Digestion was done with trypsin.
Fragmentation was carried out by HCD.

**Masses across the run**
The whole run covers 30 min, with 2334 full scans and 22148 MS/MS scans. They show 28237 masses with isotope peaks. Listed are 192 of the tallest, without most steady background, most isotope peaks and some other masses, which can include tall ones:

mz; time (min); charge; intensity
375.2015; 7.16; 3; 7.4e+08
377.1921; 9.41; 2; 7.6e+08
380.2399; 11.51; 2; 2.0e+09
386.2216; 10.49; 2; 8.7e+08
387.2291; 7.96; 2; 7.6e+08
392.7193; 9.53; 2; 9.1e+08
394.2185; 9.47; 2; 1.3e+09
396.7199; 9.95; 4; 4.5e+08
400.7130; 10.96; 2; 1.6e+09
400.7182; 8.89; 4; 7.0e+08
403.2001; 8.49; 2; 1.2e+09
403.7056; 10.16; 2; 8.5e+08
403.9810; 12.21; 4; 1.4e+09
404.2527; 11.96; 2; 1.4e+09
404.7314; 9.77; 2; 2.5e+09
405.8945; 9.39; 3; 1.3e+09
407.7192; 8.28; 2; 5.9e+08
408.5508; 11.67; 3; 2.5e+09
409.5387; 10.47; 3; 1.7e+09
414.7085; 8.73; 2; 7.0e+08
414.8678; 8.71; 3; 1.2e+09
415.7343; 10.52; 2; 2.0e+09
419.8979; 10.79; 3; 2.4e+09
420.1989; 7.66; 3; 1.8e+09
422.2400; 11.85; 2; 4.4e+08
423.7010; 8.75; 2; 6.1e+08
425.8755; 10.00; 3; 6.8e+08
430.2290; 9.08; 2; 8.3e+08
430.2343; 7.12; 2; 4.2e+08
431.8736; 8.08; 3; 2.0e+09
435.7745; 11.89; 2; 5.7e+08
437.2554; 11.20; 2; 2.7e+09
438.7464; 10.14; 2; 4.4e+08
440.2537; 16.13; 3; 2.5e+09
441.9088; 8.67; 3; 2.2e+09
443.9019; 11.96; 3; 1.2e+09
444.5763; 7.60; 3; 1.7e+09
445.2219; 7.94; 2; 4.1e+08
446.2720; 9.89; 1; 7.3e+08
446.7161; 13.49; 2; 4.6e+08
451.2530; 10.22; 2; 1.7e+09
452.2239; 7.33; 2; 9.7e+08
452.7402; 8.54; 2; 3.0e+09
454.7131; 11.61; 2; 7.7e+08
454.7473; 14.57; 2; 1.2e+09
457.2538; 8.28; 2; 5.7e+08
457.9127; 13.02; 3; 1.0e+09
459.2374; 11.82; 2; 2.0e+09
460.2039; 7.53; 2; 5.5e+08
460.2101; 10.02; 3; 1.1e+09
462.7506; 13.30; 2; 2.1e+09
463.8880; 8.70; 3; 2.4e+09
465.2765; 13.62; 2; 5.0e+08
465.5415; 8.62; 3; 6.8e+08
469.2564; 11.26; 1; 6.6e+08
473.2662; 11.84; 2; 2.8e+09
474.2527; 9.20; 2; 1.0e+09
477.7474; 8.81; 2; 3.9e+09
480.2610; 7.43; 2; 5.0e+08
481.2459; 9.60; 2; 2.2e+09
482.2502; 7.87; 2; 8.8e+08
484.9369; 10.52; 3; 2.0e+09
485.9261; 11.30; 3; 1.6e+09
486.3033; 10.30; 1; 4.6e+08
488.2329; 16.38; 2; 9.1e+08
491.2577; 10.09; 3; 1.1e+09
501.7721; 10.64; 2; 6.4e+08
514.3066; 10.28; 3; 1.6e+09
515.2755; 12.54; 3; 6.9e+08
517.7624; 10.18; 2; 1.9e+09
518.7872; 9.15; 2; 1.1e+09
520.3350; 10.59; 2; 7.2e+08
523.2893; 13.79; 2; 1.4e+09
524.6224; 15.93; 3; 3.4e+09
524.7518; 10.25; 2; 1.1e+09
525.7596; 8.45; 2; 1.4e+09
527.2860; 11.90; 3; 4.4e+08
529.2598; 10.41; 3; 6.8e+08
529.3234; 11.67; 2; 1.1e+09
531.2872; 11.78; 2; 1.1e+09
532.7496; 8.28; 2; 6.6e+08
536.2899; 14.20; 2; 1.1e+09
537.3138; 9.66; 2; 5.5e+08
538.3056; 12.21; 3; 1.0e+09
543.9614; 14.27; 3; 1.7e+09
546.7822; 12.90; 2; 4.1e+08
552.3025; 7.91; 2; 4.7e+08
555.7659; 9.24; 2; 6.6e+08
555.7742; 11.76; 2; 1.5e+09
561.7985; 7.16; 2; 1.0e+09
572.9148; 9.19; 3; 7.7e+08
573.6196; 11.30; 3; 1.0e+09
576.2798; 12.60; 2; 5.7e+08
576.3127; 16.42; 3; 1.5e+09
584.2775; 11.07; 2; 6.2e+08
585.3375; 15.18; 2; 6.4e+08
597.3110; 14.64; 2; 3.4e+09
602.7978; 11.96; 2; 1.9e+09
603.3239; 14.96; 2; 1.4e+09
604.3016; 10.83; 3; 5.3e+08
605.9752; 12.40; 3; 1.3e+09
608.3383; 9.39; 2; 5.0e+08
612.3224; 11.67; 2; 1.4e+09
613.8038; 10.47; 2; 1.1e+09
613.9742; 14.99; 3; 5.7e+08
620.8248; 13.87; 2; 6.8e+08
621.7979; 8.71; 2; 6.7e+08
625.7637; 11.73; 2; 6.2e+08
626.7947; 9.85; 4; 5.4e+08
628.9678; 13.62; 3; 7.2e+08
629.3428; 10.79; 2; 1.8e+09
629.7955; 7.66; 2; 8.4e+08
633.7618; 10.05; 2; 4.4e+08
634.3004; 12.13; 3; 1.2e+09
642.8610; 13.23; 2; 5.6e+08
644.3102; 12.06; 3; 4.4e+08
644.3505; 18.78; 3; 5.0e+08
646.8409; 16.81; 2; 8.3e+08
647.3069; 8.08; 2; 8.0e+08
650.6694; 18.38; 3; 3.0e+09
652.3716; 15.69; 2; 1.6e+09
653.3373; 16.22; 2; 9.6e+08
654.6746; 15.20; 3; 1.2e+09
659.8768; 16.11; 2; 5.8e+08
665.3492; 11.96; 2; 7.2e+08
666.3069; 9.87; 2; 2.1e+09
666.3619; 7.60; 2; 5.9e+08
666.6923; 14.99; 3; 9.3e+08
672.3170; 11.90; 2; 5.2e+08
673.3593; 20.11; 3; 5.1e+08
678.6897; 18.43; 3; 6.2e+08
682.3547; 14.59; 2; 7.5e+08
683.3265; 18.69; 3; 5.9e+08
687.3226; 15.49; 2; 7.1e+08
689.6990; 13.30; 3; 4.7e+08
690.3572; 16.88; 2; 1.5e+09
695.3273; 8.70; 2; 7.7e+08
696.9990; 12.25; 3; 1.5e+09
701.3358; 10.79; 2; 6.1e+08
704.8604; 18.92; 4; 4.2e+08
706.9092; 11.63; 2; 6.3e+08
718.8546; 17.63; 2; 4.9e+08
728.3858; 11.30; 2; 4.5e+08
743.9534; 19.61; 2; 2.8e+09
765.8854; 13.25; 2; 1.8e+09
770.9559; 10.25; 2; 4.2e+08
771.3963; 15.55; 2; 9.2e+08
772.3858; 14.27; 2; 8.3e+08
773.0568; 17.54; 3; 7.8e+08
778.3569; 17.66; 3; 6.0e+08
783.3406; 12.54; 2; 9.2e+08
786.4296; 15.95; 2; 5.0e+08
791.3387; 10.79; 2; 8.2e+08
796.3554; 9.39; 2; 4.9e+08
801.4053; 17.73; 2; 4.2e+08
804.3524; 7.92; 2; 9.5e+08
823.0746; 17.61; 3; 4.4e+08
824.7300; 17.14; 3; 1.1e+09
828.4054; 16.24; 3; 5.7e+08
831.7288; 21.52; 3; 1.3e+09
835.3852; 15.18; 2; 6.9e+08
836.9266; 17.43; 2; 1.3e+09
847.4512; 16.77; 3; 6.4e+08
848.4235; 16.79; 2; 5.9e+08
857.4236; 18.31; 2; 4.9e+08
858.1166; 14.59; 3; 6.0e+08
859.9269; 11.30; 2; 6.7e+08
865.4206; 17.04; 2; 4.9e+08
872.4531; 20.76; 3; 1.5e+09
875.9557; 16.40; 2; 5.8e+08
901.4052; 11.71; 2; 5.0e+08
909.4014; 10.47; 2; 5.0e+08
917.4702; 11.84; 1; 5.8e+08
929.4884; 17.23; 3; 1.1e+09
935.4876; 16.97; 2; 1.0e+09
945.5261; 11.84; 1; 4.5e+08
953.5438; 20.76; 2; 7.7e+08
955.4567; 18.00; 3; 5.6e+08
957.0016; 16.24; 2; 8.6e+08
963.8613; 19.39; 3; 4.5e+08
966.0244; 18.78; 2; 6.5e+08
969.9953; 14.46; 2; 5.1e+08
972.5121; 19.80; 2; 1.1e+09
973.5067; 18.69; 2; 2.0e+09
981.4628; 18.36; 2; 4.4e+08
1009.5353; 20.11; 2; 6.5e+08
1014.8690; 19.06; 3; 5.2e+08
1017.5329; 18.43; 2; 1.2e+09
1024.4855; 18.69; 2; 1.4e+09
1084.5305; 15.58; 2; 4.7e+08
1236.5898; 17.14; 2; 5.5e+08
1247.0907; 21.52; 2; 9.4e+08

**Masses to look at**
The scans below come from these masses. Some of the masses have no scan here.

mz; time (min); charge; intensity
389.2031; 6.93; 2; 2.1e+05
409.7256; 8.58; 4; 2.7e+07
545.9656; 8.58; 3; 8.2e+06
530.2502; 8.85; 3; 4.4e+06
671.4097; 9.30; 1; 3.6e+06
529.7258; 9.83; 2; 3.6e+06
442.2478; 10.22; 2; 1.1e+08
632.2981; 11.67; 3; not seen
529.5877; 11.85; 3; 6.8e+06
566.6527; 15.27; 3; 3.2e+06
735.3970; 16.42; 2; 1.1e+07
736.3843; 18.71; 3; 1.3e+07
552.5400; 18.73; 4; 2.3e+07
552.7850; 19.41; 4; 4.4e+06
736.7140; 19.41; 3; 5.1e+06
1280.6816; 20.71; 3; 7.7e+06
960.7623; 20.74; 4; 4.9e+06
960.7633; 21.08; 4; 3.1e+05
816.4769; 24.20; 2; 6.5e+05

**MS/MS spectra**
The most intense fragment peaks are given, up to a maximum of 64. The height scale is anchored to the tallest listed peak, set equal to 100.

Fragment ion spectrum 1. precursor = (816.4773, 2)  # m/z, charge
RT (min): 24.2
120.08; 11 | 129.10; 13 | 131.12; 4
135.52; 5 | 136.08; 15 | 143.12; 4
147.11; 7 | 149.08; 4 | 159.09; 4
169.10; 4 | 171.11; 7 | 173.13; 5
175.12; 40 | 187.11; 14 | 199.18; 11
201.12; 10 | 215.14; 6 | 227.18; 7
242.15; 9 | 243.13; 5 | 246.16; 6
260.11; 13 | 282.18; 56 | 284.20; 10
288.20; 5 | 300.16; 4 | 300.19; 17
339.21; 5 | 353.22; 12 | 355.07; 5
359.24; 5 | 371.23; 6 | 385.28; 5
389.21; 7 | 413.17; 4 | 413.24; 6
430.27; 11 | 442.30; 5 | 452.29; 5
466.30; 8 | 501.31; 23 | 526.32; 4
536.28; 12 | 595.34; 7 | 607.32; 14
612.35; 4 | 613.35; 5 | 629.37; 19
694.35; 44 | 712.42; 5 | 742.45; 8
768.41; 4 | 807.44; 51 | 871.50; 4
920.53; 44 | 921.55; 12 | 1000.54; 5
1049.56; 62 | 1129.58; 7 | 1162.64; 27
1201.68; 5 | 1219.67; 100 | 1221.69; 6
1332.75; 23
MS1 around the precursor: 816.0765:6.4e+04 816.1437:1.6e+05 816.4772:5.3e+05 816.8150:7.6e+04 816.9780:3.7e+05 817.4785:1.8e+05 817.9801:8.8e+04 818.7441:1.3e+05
Sequences that fit:
#1 VSLLGLEILSAFVDR, probable, 90%
Fragment annotation:
* 120.08 = imm(F)
* 143.12 = internal LG-CO
* 169.10 = b2-H2O
* 171.11 = internal LG
* 173.13 = internal SL-CO
* 175.12 = y1
* 187.11 = b2
* 199.18 = internal LL-CO
* 201.12 = internal SL
* 215.14 = internal LE-CO
* 227.18 = internal LL
* 243.13 = internal LE
* 282.18 = b3-H2O
* 284.20 = internal LLG
* 300.16 = internal GLE
* 300.19 = b3
* 371.23 = internal SLLG
* 389.21 = y3
* 413.24 = internal LGLE
* 452.29 = b5-H2O
* 536.28 = y4
* 607.32 = y5
* 694.35 = y6
* 712.42 = b7
* 807.44 = y7
* 920.53 = y8
* 1049.56 = y9
* 1162.64 = y10
* 1219.67 = y11
* 1332.75 = y12

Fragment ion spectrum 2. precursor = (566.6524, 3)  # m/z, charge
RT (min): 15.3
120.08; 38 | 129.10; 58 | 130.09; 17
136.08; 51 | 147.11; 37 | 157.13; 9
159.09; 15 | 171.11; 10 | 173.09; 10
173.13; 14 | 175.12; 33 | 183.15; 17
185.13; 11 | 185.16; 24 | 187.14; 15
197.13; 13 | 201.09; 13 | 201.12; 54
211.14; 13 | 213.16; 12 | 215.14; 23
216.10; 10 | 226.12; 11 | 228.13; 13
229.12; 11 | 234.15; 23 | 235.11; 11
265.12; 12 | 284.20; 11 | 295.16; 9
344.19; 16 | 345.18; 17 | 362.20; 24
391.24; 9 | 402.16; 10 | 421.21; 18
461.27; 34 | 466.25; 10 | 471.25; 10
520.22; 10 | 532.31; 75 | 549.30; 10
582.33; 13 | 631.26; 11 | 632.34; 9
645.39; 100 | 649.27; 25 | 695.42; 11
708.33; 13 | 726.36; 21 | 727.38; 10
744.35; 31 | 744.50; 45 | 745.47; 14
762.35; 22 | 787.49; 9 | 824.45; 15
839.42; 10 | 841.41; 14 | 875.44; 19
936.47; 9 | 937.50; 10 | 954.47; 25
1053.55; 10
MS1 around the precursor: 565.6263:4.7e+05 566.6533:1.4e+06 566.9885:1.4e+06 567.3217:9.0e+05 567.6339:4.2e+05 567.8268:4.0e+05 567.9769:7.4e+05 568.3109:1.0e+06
Sequences that fit:
#1 ITQQGTDPLVLAVQSK, secure, 99%
Fragment annotation:
* 129.10 = y1-H2O
* 130.09 = y1-NH3
* 147.11 = y1
* 173.09 = y3-NH3++
* 187.14 = a2
* 197.13 = b2-H2O
* 215.14 = b2
* 234.15 = y2
* 284.20 = internal VLA
* 344.19 = y3-H2O
* 345.18 = y3-NH3
* 362.20 = y3
* 402.16 = internal QGTD
* 461.27 = y4
* 471.25 = b4
* 532.31 = y5
* 645.39 = y6
* 744.35 = b7
* 841.41 = b8
* 936.47 = b9-H2O
* 1053.55 = b10

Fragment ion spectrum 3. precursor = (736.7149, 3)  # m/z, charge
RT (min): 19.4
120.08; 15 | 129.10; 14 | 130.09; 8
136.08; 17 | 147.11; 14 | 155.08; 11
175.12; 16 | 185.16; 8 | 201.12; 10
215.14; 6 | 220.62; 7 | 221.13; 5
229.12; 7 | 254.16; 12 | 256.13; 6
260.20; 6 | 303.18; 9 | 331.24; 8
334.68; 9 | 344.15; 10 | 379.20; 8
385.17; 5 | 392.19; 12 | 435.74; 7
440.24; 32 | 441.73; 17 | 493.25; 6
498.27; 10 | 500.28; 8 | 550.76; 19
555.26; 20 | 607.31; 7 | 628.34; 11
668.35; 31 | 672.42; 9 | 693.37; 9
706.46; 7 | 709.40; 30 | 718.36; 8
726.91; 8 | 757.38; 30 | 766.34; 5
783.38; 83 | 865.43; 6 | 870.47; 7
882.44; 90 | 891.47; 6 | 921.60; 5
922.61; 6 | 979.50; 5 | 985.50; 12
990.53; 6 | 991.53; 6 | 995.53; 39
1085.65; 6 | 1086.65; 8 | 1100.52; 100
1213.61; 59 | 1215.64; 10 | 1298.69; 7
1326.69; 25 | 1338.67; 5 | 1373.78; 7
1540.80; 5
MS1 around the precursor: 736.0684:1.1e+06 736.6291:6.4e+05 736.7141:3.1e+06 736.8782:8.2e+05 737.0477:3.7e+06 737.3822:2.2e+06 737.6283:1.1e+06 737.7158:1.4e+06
Sequences that fit:
#1 TRLQ[Deamidated]QELDDLLVDLDHQR, probable, 90%
#2 TRLQQ[Deamidated]ELDDLLVDLDHQR, outside chance, 5%
Fragment annotation for the leading candidate:
* 175.12 = y1
* 201.12 = internal LD-CO
* 220.62 = y3++
* 229.12 = internal LD
* 303.18 = y2
* 334.68 = y5++
* 344.15 = internal LDD
* 379.20 = b6++
* 392.19 = y6++
* 435.74 = b7++
* 440.24 = y3
* 441.73 = y7++
* 493.25 = b8++
* 498.27 = y8++
* 500.28 = b4
* 550.76 = b9++
* 555.26 = y4
* 607.31 = b10++
* 628.34 = b5
* 668.35 = y5
* 757.38 = b6
* 766.34 = y6-NH3
* 783.38 = y6
* 865.43 = y7-NH3
* 870.47 = b7
* 882.44 = y7
* 985.50 = b8
* 995.53 = y8
* 1100.52 = b9
* 1213.61 = b10
* 1298.69 = a11
* 1326.69 = b11
* 1338.67 = y11
* 1540.80 = b13

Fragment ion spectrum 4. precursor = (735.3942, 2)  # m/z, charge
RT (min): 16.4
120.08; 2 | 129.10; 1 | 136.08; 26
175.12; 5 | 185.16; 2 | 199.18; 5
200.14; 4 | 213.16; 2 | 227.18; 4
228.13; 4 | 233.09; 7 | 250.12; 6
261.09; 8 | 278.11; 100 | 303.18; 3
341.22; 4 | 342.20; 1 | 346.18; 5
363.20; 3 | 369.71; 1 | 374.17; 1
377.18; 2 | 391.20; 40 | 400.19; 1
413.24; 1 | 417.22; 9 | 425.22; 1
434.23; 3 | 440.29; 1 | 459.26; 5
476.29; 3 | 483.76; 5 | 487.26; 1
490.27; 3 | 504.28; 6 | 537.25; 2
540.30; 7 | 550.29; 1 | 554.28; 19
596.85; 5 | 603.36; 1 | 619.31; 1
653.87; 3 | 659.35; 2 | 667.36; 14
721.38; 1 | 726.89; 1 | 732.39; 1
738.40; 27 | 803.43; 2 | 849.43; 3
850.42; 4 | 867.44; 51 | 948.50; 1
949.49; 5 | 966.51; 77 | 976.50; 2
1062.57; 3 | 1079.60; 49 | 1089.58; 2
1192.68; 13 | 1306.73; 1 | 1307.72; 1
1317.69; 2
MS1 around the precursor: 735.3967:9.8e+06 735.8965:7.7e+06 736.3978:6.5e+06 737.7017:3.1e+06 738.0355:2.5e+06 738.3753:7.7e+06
Sequences that fit:
#1 YNIIVEALHNQR, secure, 99%
Fragment annotation:
* 136.08 = imm(Y)
* 175.12 = y1
* 185.16 = internal IV-CO
* 199.18 = internal II-CO
* 200.14 = internal NI-CO
* 213.16 = internal IV
* 227.18 = internal II
* 228.13 = internal NI
* 250.12 = a2
* 261.09 = b2-NH3
* 278.11 = b2
* 303.18 = y2
* 341.22 = internal NII
* 342.20 = internal IVE
* 363.20 = a3
* 369.71 = y6++
* 374.17 = b3-NH3
* 391.20 = b3
* 400.19 = y3-NH3
* 413.24 = internal IVEA
* 417.22 = y3
* 425.22 = y7-H2O++
* 434.23 = y7++
* 440.29 = internal NIIV
* 476.29 = a4
* 483.76 = y8++
* 487.26 = b4-NH3
* 504.28 = b4
* 537.25 = y4-NH3
* 540.30 = y9++
* 554.28 = y4
* 596.85 = y10++
* 603.36 = b5
* 653.87 = y11++
* 667.36 = y5
* 721.38 = y6-NH3
* 726.89 = prec-NH3++
* 732.39 = b6
* 738.40 = y6
* 803.43 = b7
* 849.43 = y7-H2O
* 850.42 = y7-NH3
* 867.44 = y7
* 948.50 = y8-H2O
* 949.49 = y8-NH3
* 966.51 = y8
* 1062.57 = y9-NH3
* 1079.60 = y9
* 1192.68 = y10
* 1306.73 = y11

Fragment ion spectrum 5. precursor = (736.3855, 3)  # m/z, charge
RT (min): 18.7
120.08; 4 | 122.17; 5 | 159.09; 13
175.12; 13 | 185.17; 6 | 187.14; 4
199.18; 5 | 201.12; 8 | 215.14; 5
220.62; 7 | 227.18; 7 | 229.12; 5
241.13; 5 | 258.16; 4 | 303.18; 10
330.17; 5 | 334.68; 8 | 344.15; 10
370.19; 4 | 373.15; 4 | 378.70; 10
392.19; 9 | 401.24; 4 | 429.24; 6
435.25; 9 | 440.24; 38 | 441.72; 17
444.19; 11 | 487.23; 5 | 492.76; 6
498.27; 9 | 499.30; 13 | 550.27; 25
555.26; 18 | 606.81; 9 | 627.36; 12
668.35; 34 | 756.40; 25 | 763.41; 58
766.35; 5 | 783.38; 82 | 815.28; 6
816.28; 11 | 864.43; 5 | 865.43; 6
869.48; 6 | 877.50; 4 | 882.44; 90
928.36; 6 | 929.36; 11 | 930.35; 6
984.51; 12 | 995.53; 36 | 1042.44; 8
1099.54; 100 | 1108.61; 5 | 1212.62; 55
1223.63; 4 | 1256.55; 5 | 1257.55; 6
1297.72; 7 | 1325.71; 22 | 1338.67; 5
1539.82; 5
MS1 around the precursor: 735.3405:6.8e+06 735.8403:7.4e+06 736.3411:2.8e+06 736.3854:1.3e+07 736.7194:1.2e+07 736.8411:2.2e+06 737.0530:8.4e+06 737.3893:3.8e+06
Relative to scan 3, the neutral mass is about 0.99 Da lighter. The peaks in common include that scan's y5++, y6, y6++, y7, y7++, y8, y8++ and y11. Shifted by that mass, divided by the ion's charge: that scan's b4 to 499.30, b5 to 627.36, b6 to 756.40, b6++ to 378.70, b7 to 869.48.
Sequences that fit:
#1 TRLQQELDDLLVDLDHQR, secure, 99%
Fragment annotation:
* 175.12 = y1
* 199.18 = internal LL-CO
* 201.12 = internal LD-CO
* 220.62 = y3++
* 227.18 = internal LL
* 229.12 = internal LD
* 241.13 = b2-NH3
* 258.16 = b2
* 303.18 = y2
* 334.68 = y5++
* 344.15 = internal LDD
* 370.19 = b6-NH3++
* 378.70 = b6++
* 392.19 = y6++
* 435.25 = b7++
* 440.24 = y3
* 441.72 = y7++
* 492.76 = b8++
* 498.27 = y8++
* 499.30 = b4
* 550.27 = b9++
* 555.26 = y4
* 606.81 = b10++
* 627.36 = b5
* 668.35 = y5
* 756.40 = b6
* 766.35 = y6-NH3
* 783.38 = y6
* 864.43 = y7-H2O
* 869.48 = b7
* 882.44 = y7
* 984.51 = b8
* 995.53 = y8
* 1099.54 = b9
* 1108.61 = y9
* 1212.62 = b10
* 1223.63 = y10
* 1297.72 = a11
* 1325.71 = b11
* 1338.67 = y11

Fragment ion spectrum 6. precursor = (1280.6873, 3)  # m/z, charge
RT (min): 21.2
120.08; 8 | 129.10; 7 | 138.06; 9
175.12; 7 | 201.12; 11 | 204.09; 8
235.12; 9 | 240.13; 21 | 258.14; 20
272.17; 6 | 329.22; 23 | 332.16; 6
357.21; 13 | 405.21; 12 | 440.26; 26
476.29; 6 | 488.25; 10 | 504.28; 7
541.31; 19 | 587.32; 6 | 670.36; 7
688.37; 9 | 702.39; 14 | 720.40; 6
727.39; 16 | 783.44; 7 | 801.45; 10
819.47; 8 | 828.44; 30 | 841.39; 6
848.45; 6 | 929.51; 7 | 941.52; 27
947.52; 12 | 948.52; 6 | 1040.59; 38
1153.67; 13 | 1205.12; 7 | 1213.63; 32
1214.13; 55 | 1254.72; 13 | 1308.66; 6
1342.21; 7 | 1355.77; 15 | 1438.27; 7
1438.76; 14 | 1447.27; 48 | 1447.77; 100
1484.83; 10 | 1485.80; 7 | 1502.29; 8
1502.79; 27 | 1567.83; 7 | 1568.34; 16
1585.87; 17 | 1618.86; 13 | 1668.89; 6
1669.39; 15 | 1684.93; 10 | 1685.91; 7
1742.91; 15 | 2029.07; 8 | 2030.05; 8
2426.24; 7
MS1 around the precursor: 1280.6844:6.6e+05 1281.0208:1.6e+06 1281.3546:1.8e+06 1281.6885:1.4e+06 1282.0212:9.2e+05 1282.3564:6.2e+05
Sequences that fit:
#1 VTGVFTTLQPLGSIPHYNTEVTETTIVITWTPAPR, probable, 90%
Fragment annotation:
* 120.08 = imm(F)
* 175.12 = y1
* 201.12 = b2
* 235.12 = internal PH
* 240.13 = b3-H2O
* 258.14 = b3
* 272.17 = y2
* 329.22 = a4
* 357.21 = b4
* 405.21 = internal TGVF
* 440.26 = y4
* 476.29 = a5
* 504.28 = b5
* 541.31 = y5
* 587.32 = b6-H2O
* 688.37 = b7-H2O
* 727.39 = y6
* 801.45 = b8-H2O
* 819.47 = b8
* 828.44 = y7
* 929.51 = b9-H2O
* 941.52 = y8
* 947.52 = b9
* 1040.59 = y9
* 1153.67 = y10
* 1205.12 = y21-NH3++
* 1213.63 = y21++
* 1214.13 = y21++ isotope
* 1254.72 = y11
* 1342.21 = y24++
* 1355.77 = y12
* 1438.27 = y26-H2O++
* 1438.76 = y26-NH3++
* 1447.27 = y26++
* 1447.77 = y26++ isotope
* 1484.83 = y13
* 1502.29 = y27-H2O++
* 1502.79 = y27-NH3++
* 1567.83 = y28++
* 1568.34 = y28++ isotope
* 1585.87 = y14
* 1668.89 = y30++
* 1669.39 = y30++ isotope
* 1684.93 = y15
* 2029.07 = y18
* 2426.24 = y21

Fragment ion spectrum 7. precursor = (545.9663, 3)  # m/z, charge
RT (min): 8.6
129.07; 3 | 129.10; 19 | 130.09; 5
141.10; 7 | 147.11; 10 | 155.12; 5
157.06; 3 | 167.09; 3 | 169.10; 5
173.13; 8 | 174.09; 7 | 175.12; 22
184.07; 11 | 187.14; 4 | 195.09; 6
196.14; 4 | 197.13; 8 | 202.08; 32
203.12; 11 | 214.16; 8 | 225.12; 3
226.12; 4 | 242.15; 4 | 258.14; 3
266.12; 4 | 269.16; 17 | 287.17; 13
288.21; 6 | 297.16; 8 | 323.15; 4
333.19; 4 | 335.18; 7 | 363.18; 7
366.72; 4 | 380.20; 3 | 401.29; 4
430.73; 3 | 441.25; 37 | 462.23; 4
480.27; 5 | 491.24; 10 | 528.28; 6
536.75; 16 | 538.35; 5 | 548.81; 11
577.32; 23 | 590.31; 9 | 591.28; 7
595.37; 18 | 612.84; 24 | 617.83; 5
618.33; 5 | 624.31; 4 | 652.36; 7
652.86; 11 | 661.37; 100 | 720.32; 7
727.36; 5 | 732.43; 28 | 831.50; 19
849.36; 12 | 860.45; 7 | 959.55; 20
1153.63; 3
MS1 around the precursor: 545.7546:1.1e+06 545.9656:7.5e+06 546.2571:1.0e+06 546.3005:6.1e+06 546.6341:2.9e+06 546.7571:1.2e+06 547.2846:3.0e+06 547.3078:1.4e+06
Sequences that fit:
#1 GGSLPAGHQVHGHILR, secure, 99%
Fragment annotation:
* 129.07 = internal AG
* 141.10 = internal PA-CO
* 167.09 = internal GH-CO
* 169.10 = internal PA
* 174.09 = a3
* 175.12 = y1
* 184.07 = b3-H2O
* 195.09 = internal GH
* 202.08 = b3
* 226.12 = internal PAG
* 258.14 = internal GSL
* 266.12 = internal HQ
* 288.21 = y2
* 297.16 = b4-H2O
* 323.15 = internal GHQ
* 363.18 = internal PAGH
* 366.72 = y6++
* 401.29 = y3
* 491.24 = internal PAGHQ
* 538.35 = y4
* 548.81 = y9++
* 577.32 = y10++
* 590.31 = internal PAGHQV
* 595.37 = y5
* 612.84 = y11++
* 652.86 = y12-NH3++
* 661.37 = y12++
* 732.43 = y6
* 831.50 = y7
* 959.55 = y8
* 1153.63 = y10

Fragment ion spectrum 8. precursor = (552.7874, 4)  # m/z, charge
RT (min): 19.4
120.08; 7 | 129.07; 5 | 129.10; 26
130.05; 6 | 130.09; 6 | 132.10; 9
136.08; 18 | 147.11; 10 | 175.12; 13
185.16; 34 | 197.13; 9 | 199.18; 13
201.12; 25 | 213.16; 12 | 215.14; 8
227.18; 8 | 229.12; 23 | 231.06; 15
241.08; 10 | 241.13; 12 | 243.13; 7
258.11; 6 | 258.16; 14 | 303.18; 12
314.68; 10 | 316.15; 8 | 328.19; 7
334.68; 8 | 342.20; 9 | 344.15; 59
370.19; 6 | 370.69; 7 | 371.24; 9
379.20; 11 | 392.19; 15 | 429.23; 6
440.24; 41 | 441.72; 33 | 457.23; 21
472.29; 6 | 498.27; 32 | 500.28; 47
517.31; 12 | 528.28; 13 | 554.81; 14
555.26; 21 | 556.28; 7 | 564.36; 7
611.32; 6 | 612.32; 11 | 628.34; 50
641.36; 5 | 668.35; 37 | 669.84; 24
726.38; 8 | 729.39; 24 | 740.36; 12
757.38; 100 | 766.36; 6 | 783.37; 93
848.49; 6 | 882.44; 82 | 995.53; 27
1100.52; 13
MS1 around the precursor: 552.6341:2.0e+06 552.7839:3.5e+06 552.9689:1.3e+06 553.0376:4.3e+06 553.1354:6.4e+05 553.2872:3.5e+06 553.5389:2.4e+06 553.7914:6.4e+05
The same neutral mass as scan 3, in a different charge state and at about the same time. Recurring here: that scan's y5, y5++, y6, y6++, y7, y7++, y8 and y8++.
Sequences that fit:
#1 TRLQ[Deamidated]QELDDLLVDLDHQR, probable, 95%
Fragment annotation:
* 175.12 = y1
* 185.16 = internal LV-CO
* 199.18 = internal LL-CO
* 201.12 = internal LD-CO
* 213.16 = internal LV
* 215.14 = internal LQ[Deamidated]-CO
* 227.18 = internal LL
* 229.12 = internal LD
* 231.06 = internal DD
* 241.13 = b2-NH3
* 243.13 = internal LQ[Deamidated]
* 258.11 = internal Q[Deamidated]Q
* 258.16 = b2
* 303.18 = y2
* 314.68 = b5++
* 328.19 = internal LVD
* 334.68 = y5++
* 342.20 = internal DLL
* 344.15 = internal LDD
* 370.19 = b6-H2O++
* 370.69 = b6-NH3++
* 371.24 = b3
* 379.20 = b6++
* 392.19 = y6++
* 440.24 = y3
* 441.72 = y7++
* 457.23 = internal LDDL
* 498.27 = y8++
* 500.28 = b4
* 554.81 = y9++
* 612.32 = y10++
* 628.34 = b5
* 668.35 = y5
* 669.84 = y11++
* 726.38 = y12++
* 729.39 = a6
* 740.36 = b6-NH3
* 757.38 = b6
* 783.37 = y6
* 882.44 = y7
* 995.53 = y8
* 1100.52 = b9

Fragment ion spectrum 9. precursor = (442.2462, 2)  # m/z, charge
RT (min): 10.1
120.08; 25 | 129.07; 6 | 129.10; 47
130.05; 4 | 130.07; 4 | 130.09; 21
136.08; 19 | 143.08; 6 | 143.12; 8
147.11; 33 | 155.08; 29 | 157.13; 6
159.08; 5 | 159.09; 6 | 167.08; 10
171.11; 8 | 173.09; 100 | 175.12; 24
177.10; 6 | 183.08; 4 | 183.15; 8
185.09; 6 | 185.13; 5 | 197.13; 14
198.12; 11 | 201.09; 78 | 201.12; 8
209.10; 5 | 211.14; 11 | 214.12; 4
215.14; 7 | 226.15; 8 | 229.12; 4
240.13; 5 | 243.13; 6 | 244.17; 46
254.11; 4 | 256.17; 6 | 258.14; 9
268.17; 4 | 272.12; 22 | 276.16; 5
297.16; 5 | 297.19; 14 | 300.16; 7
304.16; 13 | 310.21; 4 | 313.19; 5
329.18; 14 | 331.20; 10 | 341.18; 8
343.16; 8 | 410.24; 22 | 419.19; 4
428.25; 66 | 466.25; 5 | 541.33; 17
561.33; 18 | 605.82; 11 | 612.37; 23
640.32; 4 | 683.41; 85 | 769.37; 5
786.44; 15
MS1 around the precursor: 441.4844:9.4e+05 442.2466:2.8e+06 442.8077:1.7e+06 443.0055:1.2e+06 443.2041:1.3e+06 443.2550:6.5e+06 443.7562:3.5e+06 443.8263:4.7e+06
Sequences that fit:
#1 AEAALPSPK, secure, 99%
Fragment annotation:
* 129.10 = y1-H2O
* 130.09 = y1-NH3
* 143.08 = internal AA
* 147.11 = y1
* 157.13 = internal AL-CO
* 167.08 = internal PS-H2O
* 173.09 = a2
* 183.08 = b2-H2O
* 183.15 = internal LP-CO
* 185.09 = internal PS
* 185.13 = internal AL
* 201.09 = b2
* 211.14 = internal LP
* 226.15 = y2-H2O
* 244.17 = y2
* 254.11 = b3-H2O
* 256.17 = internal AAL
* 272.12 = b3
* 313.19 = y3-H2O
* 331.20 = y3
* 343.16 = b4
* 410.24 = y4-H2O
* 428.25 = y4
* 541.33 = y5
* 612.37 = y6
* 683.41 = y7

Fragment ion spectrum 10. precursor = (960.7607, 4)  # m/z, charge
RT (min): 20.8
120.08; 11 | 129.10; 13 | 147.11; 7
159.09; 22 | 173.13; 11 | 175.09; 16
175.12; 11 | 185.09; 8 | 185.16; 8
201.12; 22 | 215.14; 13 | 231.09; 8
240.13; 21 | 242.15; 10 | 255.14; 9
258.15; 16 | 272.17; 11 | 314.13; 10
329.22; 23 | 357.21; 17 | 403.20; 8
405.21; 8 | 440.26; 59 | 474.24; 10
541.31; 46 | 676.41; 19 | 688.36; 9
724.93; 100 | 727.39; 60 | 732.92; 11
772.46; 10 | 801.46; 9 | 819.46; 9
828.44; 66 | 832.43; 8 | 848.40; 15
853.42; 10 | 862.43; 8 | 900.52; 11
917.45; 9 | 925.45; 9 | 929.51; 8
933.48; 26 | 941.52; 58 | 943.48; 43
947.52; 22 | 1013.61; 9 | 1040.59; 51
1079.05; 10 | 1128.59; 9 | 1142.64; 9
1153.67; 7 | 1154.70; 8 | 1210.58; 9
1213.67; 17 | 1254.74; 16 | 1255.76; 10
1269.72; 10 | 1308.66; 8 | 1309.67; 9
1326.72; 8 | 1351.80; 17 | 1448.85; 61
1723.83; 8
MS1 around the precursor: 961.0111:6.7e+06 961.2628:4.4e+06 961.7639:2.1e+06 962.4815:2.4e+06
The same neutral mass as scan 6, in a different charge state and at about the same time. Shared peaks include that scan's y2, y4, y5, y6, y7, y8, y9 and y10.
Sequences that fit:
#1 VTGVFTTLQPLGSIPHYNTEVTETTIVITWTPAPR, probable, 90%
Fragment annotation:
* 120.08 = imm(F)
* 159.09 = imm(W)
* 173.13 = a2
* 175.12 = y1
* 201.12 = b2
* 215.14 = internal TL
* 240.13 = b3-H2O
* 242.15 = internal LQ
* 255.14 = y2-NH3
* 258.15 = b3
* 272.17 = y2
* 329.22 = a4
* 357.21 = b4
* 405.21 = internal TGVF
* 440.26 = y4
* 541.31 = y5
* 688.36 = b7-H2O
* 727.39 = y6
* 801.46 = b8-H2O
* 819.46 = b8
* 828.44 = y7
* 929.51 = b9-H2O
* 941.52 = y8
* 947.52 = b9
* 1040.59 = y9
* 1153.67 = y10

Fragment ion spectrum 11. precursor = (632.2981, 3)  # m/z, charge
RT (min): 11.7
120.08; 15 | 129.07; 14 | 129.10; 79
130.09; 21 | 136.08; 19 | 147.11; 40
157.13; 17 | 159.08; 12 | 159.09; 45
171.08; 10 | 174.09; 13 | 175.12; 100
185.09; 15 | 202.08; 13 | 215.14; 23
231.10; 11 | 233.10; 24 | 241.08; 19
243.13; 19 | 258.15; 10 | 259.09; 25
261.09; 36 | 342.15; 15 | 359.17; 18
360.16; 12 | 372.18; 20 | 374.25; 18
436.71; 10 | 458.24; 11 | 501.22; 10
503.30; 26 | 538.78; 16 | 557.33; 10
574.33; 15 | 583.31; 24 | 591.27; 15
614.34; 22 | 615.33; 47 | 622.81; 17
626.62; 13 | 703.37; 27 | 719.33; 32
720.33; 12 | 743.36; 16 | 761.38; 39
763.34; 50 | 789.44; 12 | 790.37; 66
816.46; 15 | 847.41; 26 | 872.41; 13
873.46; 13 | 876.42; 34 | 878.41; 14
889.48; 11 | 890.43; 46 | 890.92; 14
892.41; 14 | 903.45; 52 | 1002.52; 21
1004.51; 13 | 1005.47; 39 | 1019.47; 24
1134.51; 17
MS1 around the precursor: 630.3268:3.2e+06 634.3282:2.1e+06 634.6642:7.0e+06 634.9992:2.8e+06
Sequences that fit:
#1 NSFREQ[Deamidated]LEEEEEAKR, probable, 90%
Fragment annotation:
* 120.08 = imm(F)
* 174.09 = a2
* 175.12 = y1
* 202.08 = b2
* 372.18 = y6-H2O++
* 374.25 = y3
* 436.71 = y7-H2O++
* 501.22 = internal EQ[Deamidated]LE
* 503.30 = y4
* 626.62 = prec-NH3+++
* 743.36 = y6-H2O
* 761.38 = y6
* 763.34 = b6
* 847.41 = y13++
* 872.41 = y7-H2O
* 876.42 = b7
* 890.43 = y7
* 890.92 = y14++
* 1005.47 = b8
* 1019.47 = y8
* 1134.51 = b9

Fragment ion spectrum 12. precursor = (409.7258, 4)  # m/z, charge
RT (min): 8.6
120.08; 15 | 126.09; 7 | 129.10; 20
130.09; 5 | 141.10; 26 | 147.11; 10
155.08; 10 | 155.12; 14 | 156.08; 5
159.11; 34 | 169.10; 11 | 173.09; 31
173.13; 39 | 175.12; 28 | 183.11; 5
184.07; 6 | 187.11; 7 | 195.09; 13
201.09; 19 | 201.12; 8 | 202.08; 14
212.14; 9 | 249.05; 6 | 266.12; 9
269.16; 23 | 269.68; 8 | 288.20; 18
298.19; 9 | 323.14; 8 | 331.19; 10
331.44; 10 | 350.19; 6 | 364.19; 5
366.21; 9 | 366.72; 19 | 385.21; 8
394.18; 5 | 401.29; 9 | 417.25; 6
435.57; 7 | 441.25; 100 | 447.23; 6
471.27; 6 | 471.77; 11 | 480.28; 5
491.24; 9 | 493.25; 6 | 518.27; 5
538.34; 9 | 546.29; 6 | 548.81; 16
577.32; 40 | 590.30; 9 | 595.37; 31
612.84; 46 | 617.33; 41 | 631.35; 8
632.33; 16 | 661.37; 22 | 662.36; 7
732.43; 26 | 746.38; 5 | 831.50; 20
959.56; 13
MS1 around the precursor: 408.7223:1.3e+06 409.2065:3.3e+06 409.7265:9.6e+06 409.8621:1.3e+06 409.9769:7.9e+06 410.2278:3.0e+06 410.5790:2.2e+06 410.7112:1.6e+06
Same neutral mass as scan 7, in a different charge state and at about the same time. Shared peaks include that scan's y6, y6++, y7, y8, y9++, y10++, y11++ and y12++.
Sequences that fit:
#1 GGSLPAGHQVHGHILR, secure, 99%
Fragment annotation:
* 141.10 = internal PA-CO
* 169.10 = internal PA
* 173.13 = internal SL-CO
* 175.12 = y1
* 183.11 = internal SL-H2O
* 184.07 = b3-H2O
* 195.09 = internal GH
* 201.12 = internal SL
* 202.08 = b3
* 266.12 = internal HQ
* 269.68 = y4++
* 288.20 = y2
* 298.19 = y5++
* 323.14 = internal GHQ
* 366.21 = y9+++
* 366.72 = y6++
* 385.21 = y10+++
* 394.18 = internal AGHQ
* 401.29 = y3
* 441.25 = y12+++
* 471.77 = y8-NH3++
* 480.28 = y8++
* 491.24 = internal PAGHQ
* 538.34 = y4
* 548.81 = y9++
* 577.32 = y10++
* 590.30 = internal PAGHQV
* 595.37 = y5
* 612.84 = y11++
* 661.37 = y12++
* 732.43 = y6
* 831.50 = y7
* 959.56 = y8

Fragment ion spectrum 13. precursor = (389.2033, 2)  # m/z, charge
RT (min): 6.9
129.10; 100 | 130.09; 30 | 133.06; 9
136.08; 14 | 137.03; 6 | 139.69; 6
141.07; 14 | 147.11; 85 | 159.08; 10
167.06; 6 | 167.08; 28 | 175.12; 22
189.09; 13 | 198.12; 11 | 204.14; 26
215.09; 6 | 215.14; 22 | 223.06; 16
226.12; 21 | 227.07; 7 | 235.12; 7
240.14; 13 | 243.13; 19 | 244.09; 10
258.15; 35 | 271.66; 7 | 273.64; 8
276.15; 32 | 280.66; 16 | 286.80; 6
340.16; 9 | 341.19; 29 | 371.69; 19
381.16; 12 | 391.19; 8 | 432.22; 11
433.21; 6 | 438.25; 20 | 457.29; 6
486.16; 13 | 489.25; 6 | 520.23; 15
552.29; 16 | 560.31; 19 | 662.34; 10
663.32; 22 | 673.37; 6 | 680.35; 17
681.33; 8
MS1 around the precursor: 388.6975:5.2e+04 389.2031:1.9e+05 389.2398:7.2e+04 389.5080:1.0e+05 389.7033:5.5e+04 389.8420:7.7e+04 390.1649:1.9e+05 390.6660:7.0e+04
Sequences that fit:
#1 PQNPHGK, secure, 99%
Fragment annotation:
* 129.10 = y1-H2O
* 130.09 = y1-NH3
* 147.11 = y1
* 198.12 = a2
* 204.14 = y2
* 226.12 = b2
* 340.16 = b3
* 341.19 = y3
* 438.25 = y4
* 552.29 = y5
* 663.32 = y6-NH3
* 680.35 = y6

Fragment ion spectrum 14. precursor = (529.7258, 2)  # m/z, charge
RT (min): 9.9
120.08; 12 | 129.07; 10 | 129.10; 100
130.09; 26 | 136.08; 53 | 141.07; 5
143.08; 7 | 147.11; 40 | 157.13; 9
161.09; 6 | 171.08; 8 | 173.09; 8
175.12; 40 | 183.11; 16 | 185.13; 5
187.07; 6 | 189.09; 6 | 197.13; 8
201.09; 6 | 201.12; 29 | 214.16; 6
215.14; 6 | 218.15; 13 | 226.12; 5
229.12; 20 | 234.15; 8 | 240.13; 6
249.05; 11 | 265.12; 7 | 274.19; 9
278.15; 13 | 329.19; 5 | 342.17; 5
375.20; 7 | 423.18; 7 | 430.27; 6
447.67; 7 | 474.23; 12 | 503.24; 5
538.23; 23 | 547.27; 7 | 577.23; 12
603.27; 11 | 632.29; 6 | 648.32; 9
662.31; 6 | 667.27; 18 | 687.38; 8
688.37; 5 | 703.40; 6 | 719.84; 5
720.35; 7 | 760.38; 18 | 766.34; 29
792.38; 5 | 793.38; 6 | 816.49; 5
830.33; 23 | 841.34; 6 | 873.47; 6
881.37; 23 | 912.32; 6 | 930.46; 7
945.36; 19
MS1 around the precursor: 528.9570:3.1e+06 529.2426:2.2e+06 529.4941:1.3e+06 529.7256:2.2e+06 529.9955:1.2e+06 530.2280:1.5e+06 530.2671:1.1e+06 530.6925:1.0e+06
Sequences that fit:
#1 LDYESM[Oxidation]ER, secure, 99%
Fragment annotation:
* 136.08 = imm(Y)
* 175.12 = y1
* 201.12 = a2
* 229.12 = b2
* 474.23 = y4-CH4SO
* 538.23 = y4
* 603.27 = y5-CH4SO
* 667.27 = y5
* 766.34 = y6-CH4SO
* 830.33 = y6
* 881.37 = y7-CH4SO
* 945.36 = y7

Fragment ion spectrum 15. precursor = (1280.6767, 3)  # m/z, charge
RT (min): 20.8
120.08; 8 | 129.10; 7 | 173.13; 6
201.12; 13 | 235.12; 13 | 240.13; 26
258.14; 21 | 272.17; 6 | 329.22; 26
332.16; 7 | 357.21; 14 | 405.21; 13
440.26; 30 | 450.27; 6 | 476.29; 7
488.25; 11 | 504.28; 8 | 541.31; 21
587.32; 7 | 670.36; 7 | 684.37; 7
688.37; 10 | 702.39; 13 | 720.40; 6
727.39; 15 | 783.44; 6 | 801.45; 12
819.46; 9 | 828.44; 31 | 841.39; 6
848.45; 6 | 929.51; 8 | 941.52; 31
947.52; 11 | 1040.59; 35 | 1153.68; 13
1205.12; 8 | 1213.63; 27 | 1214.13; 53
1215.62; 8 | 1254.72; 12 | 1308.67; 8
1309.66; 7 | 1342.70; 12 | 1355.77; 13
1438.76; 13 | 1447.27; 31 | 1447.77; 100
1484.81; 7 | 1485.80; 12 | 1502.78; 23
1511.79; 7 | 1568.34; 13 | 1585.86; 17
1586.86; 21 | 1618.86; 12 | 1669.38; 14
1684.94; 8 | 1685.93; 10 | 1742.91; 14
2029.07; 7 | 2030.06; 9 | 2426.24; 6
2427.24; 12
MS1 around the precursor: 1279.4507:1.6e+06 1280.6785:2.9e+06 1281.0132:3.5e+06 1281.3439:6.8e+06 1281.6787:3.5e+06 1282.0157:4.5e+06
Same neutral mass as scan 10, at another charge and at about the same time. The peaks in common include scan 10's y2, y4, y5, y6, y7, y8, y9 and y10.
Sequences that fit:
#1 VTGVFTTLQPLGSIPHYNTEVTETTIVITWTPAPR, secure, 99%
Fragment annotation:
* 120.08 = imm(F)
* 173.13 = a2
* 201.12 = b2
* 235.12 = internal PH
* 240.13 = b3-H2O
* 258.14 = b3
* 272.17 = y2
* 329.22 = a4
* 357.21 = b4
* 405.21 = internal TGVF
* 440.26 = y4
* 476.29 = a5
* 504.28 = b5
* 541.31 = y5
* 587.32 = b6-H2O
* 688.37 = b7-H2O
* 727.39 = y6
* 801.45 = b8-H2O
* 819.46 = b8
* 828.44 = y7
* 929.51 = b9-H2O
* 941.52 = y8
* 947.52 = b9
* 1040.59 = y9
* 1153.68 = y10
* 1205.12 = y21-NH3++
* 1213.63 = y21++
* 1214.13 = y21++ isotope
* 1254.72 = y11
* 1355.77 = y12
* 1447.27 = y26++
* 1447.77 = y26++ isotope
* 1484.81 = y13
* 1502.78 = y27-NH3++
* 1585.86 = y14
* 1586.86 = y14 isotope
* 1684.94 = y15
* 1685.93 = y15 isotope
* 2029.07 = y18
* 2426.24 = y21
* 2427.24 = y21 isotope

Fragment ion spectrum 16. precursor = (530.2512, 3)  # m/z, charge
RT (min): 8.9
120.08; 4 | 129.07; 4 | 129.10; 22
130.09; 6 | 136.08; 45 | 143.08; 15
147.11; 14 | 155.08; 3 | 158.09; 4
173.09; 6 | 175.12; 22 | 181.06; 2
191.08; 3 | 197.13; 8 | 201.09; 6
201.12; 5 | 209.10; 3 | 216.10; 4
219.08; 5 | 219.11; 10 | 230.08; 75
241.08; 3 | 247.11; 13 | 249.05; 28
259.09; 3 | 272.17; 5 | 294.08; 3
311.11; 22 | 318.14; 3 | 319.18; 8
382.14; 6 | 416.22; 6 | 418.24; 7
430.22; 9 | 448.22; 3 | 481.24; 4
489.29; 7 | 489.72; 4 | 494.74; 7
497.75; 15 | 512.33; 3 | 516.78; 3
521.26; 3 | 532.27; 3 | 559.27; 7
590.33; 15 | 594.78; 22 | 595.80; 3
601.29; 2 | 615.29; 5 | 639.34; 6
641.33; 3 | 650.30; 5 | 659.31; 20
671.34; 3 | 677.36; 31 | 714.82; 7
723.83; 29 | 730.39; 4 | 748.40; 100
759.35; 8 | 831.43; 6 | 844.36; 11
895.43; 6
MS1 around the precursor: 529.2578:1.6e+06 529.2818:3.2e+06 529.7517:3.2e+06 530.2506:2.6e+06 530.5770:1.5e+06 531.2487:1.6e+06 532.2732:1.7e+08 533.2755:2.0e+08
Sequences that fit:
#1 AAEEAEEAREQAER, probable, 90%
Fragment annotation:
* 143.08 = b2
* 158.09 = y1-NH3
* 175.12 = y1
* 430.22 = y7++
* 494.74 = y8++
* 559.27 = y9++
* 594.78 = y10++
* 650.30 = y11-H2O++
* 659.31 = y11++
* 714.82 = y12-H2O++
* 723.83 = y12++
* 759.35 = y13++
Probable co-eluting peptide: YM[Oxidation]ASTAVGSR (2+, m/z 529.75): b2 311.11, y3 319.18, b3 382.14, y4 418.24, y6 590.33, y7 677.36, y8 748.40, y9 895.43

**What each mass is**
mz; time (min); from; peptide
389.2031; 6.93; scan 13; PQNPHGK
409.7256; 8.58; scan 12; GGSLPAGHQVHGHILR
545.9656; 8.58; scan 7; GGSLPAGHQVHGHILR
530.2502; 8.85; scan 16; AAEEAEEAREQAER
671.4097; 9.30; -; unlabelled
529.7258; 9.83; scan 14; LDYESM[Oxidation]ER
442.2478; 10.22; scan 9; AEAALPSPK
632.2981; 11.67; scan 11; NSFREQ[Deamidated]LEEEEEAKR
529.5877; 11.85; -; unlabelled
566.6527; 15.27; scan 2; ITQQGTDPLVLAVQSK
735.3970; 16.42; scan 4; YNIIVEALHNQR
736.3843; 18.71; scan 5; TRLQQELDDLLVDLDHQR
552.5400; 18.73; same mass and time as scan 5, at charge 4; TRLQQELDDLLVDLDHQR
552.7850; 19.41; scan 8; TRLQ[Deamidated]QELDDLLVDLDHQR
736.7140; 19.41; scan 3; TRLQ[Deamidated]QELDDLLVDLDHQR (site uncertain)
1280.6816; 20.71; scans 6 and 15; VTGVFTTLQPLGSIPHYNTEVTETTIVITWTPAPR
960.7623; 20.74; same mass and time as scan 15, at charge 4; VTGVFTTLQPLGSIPHYNTEVTETTIVITWTPAPR
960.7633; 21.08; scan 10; VTGVFTTLQPLGSIPHYNTEVTETTIVITWTPAPR
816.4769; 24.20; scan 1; VSLLGLEILSAFVDR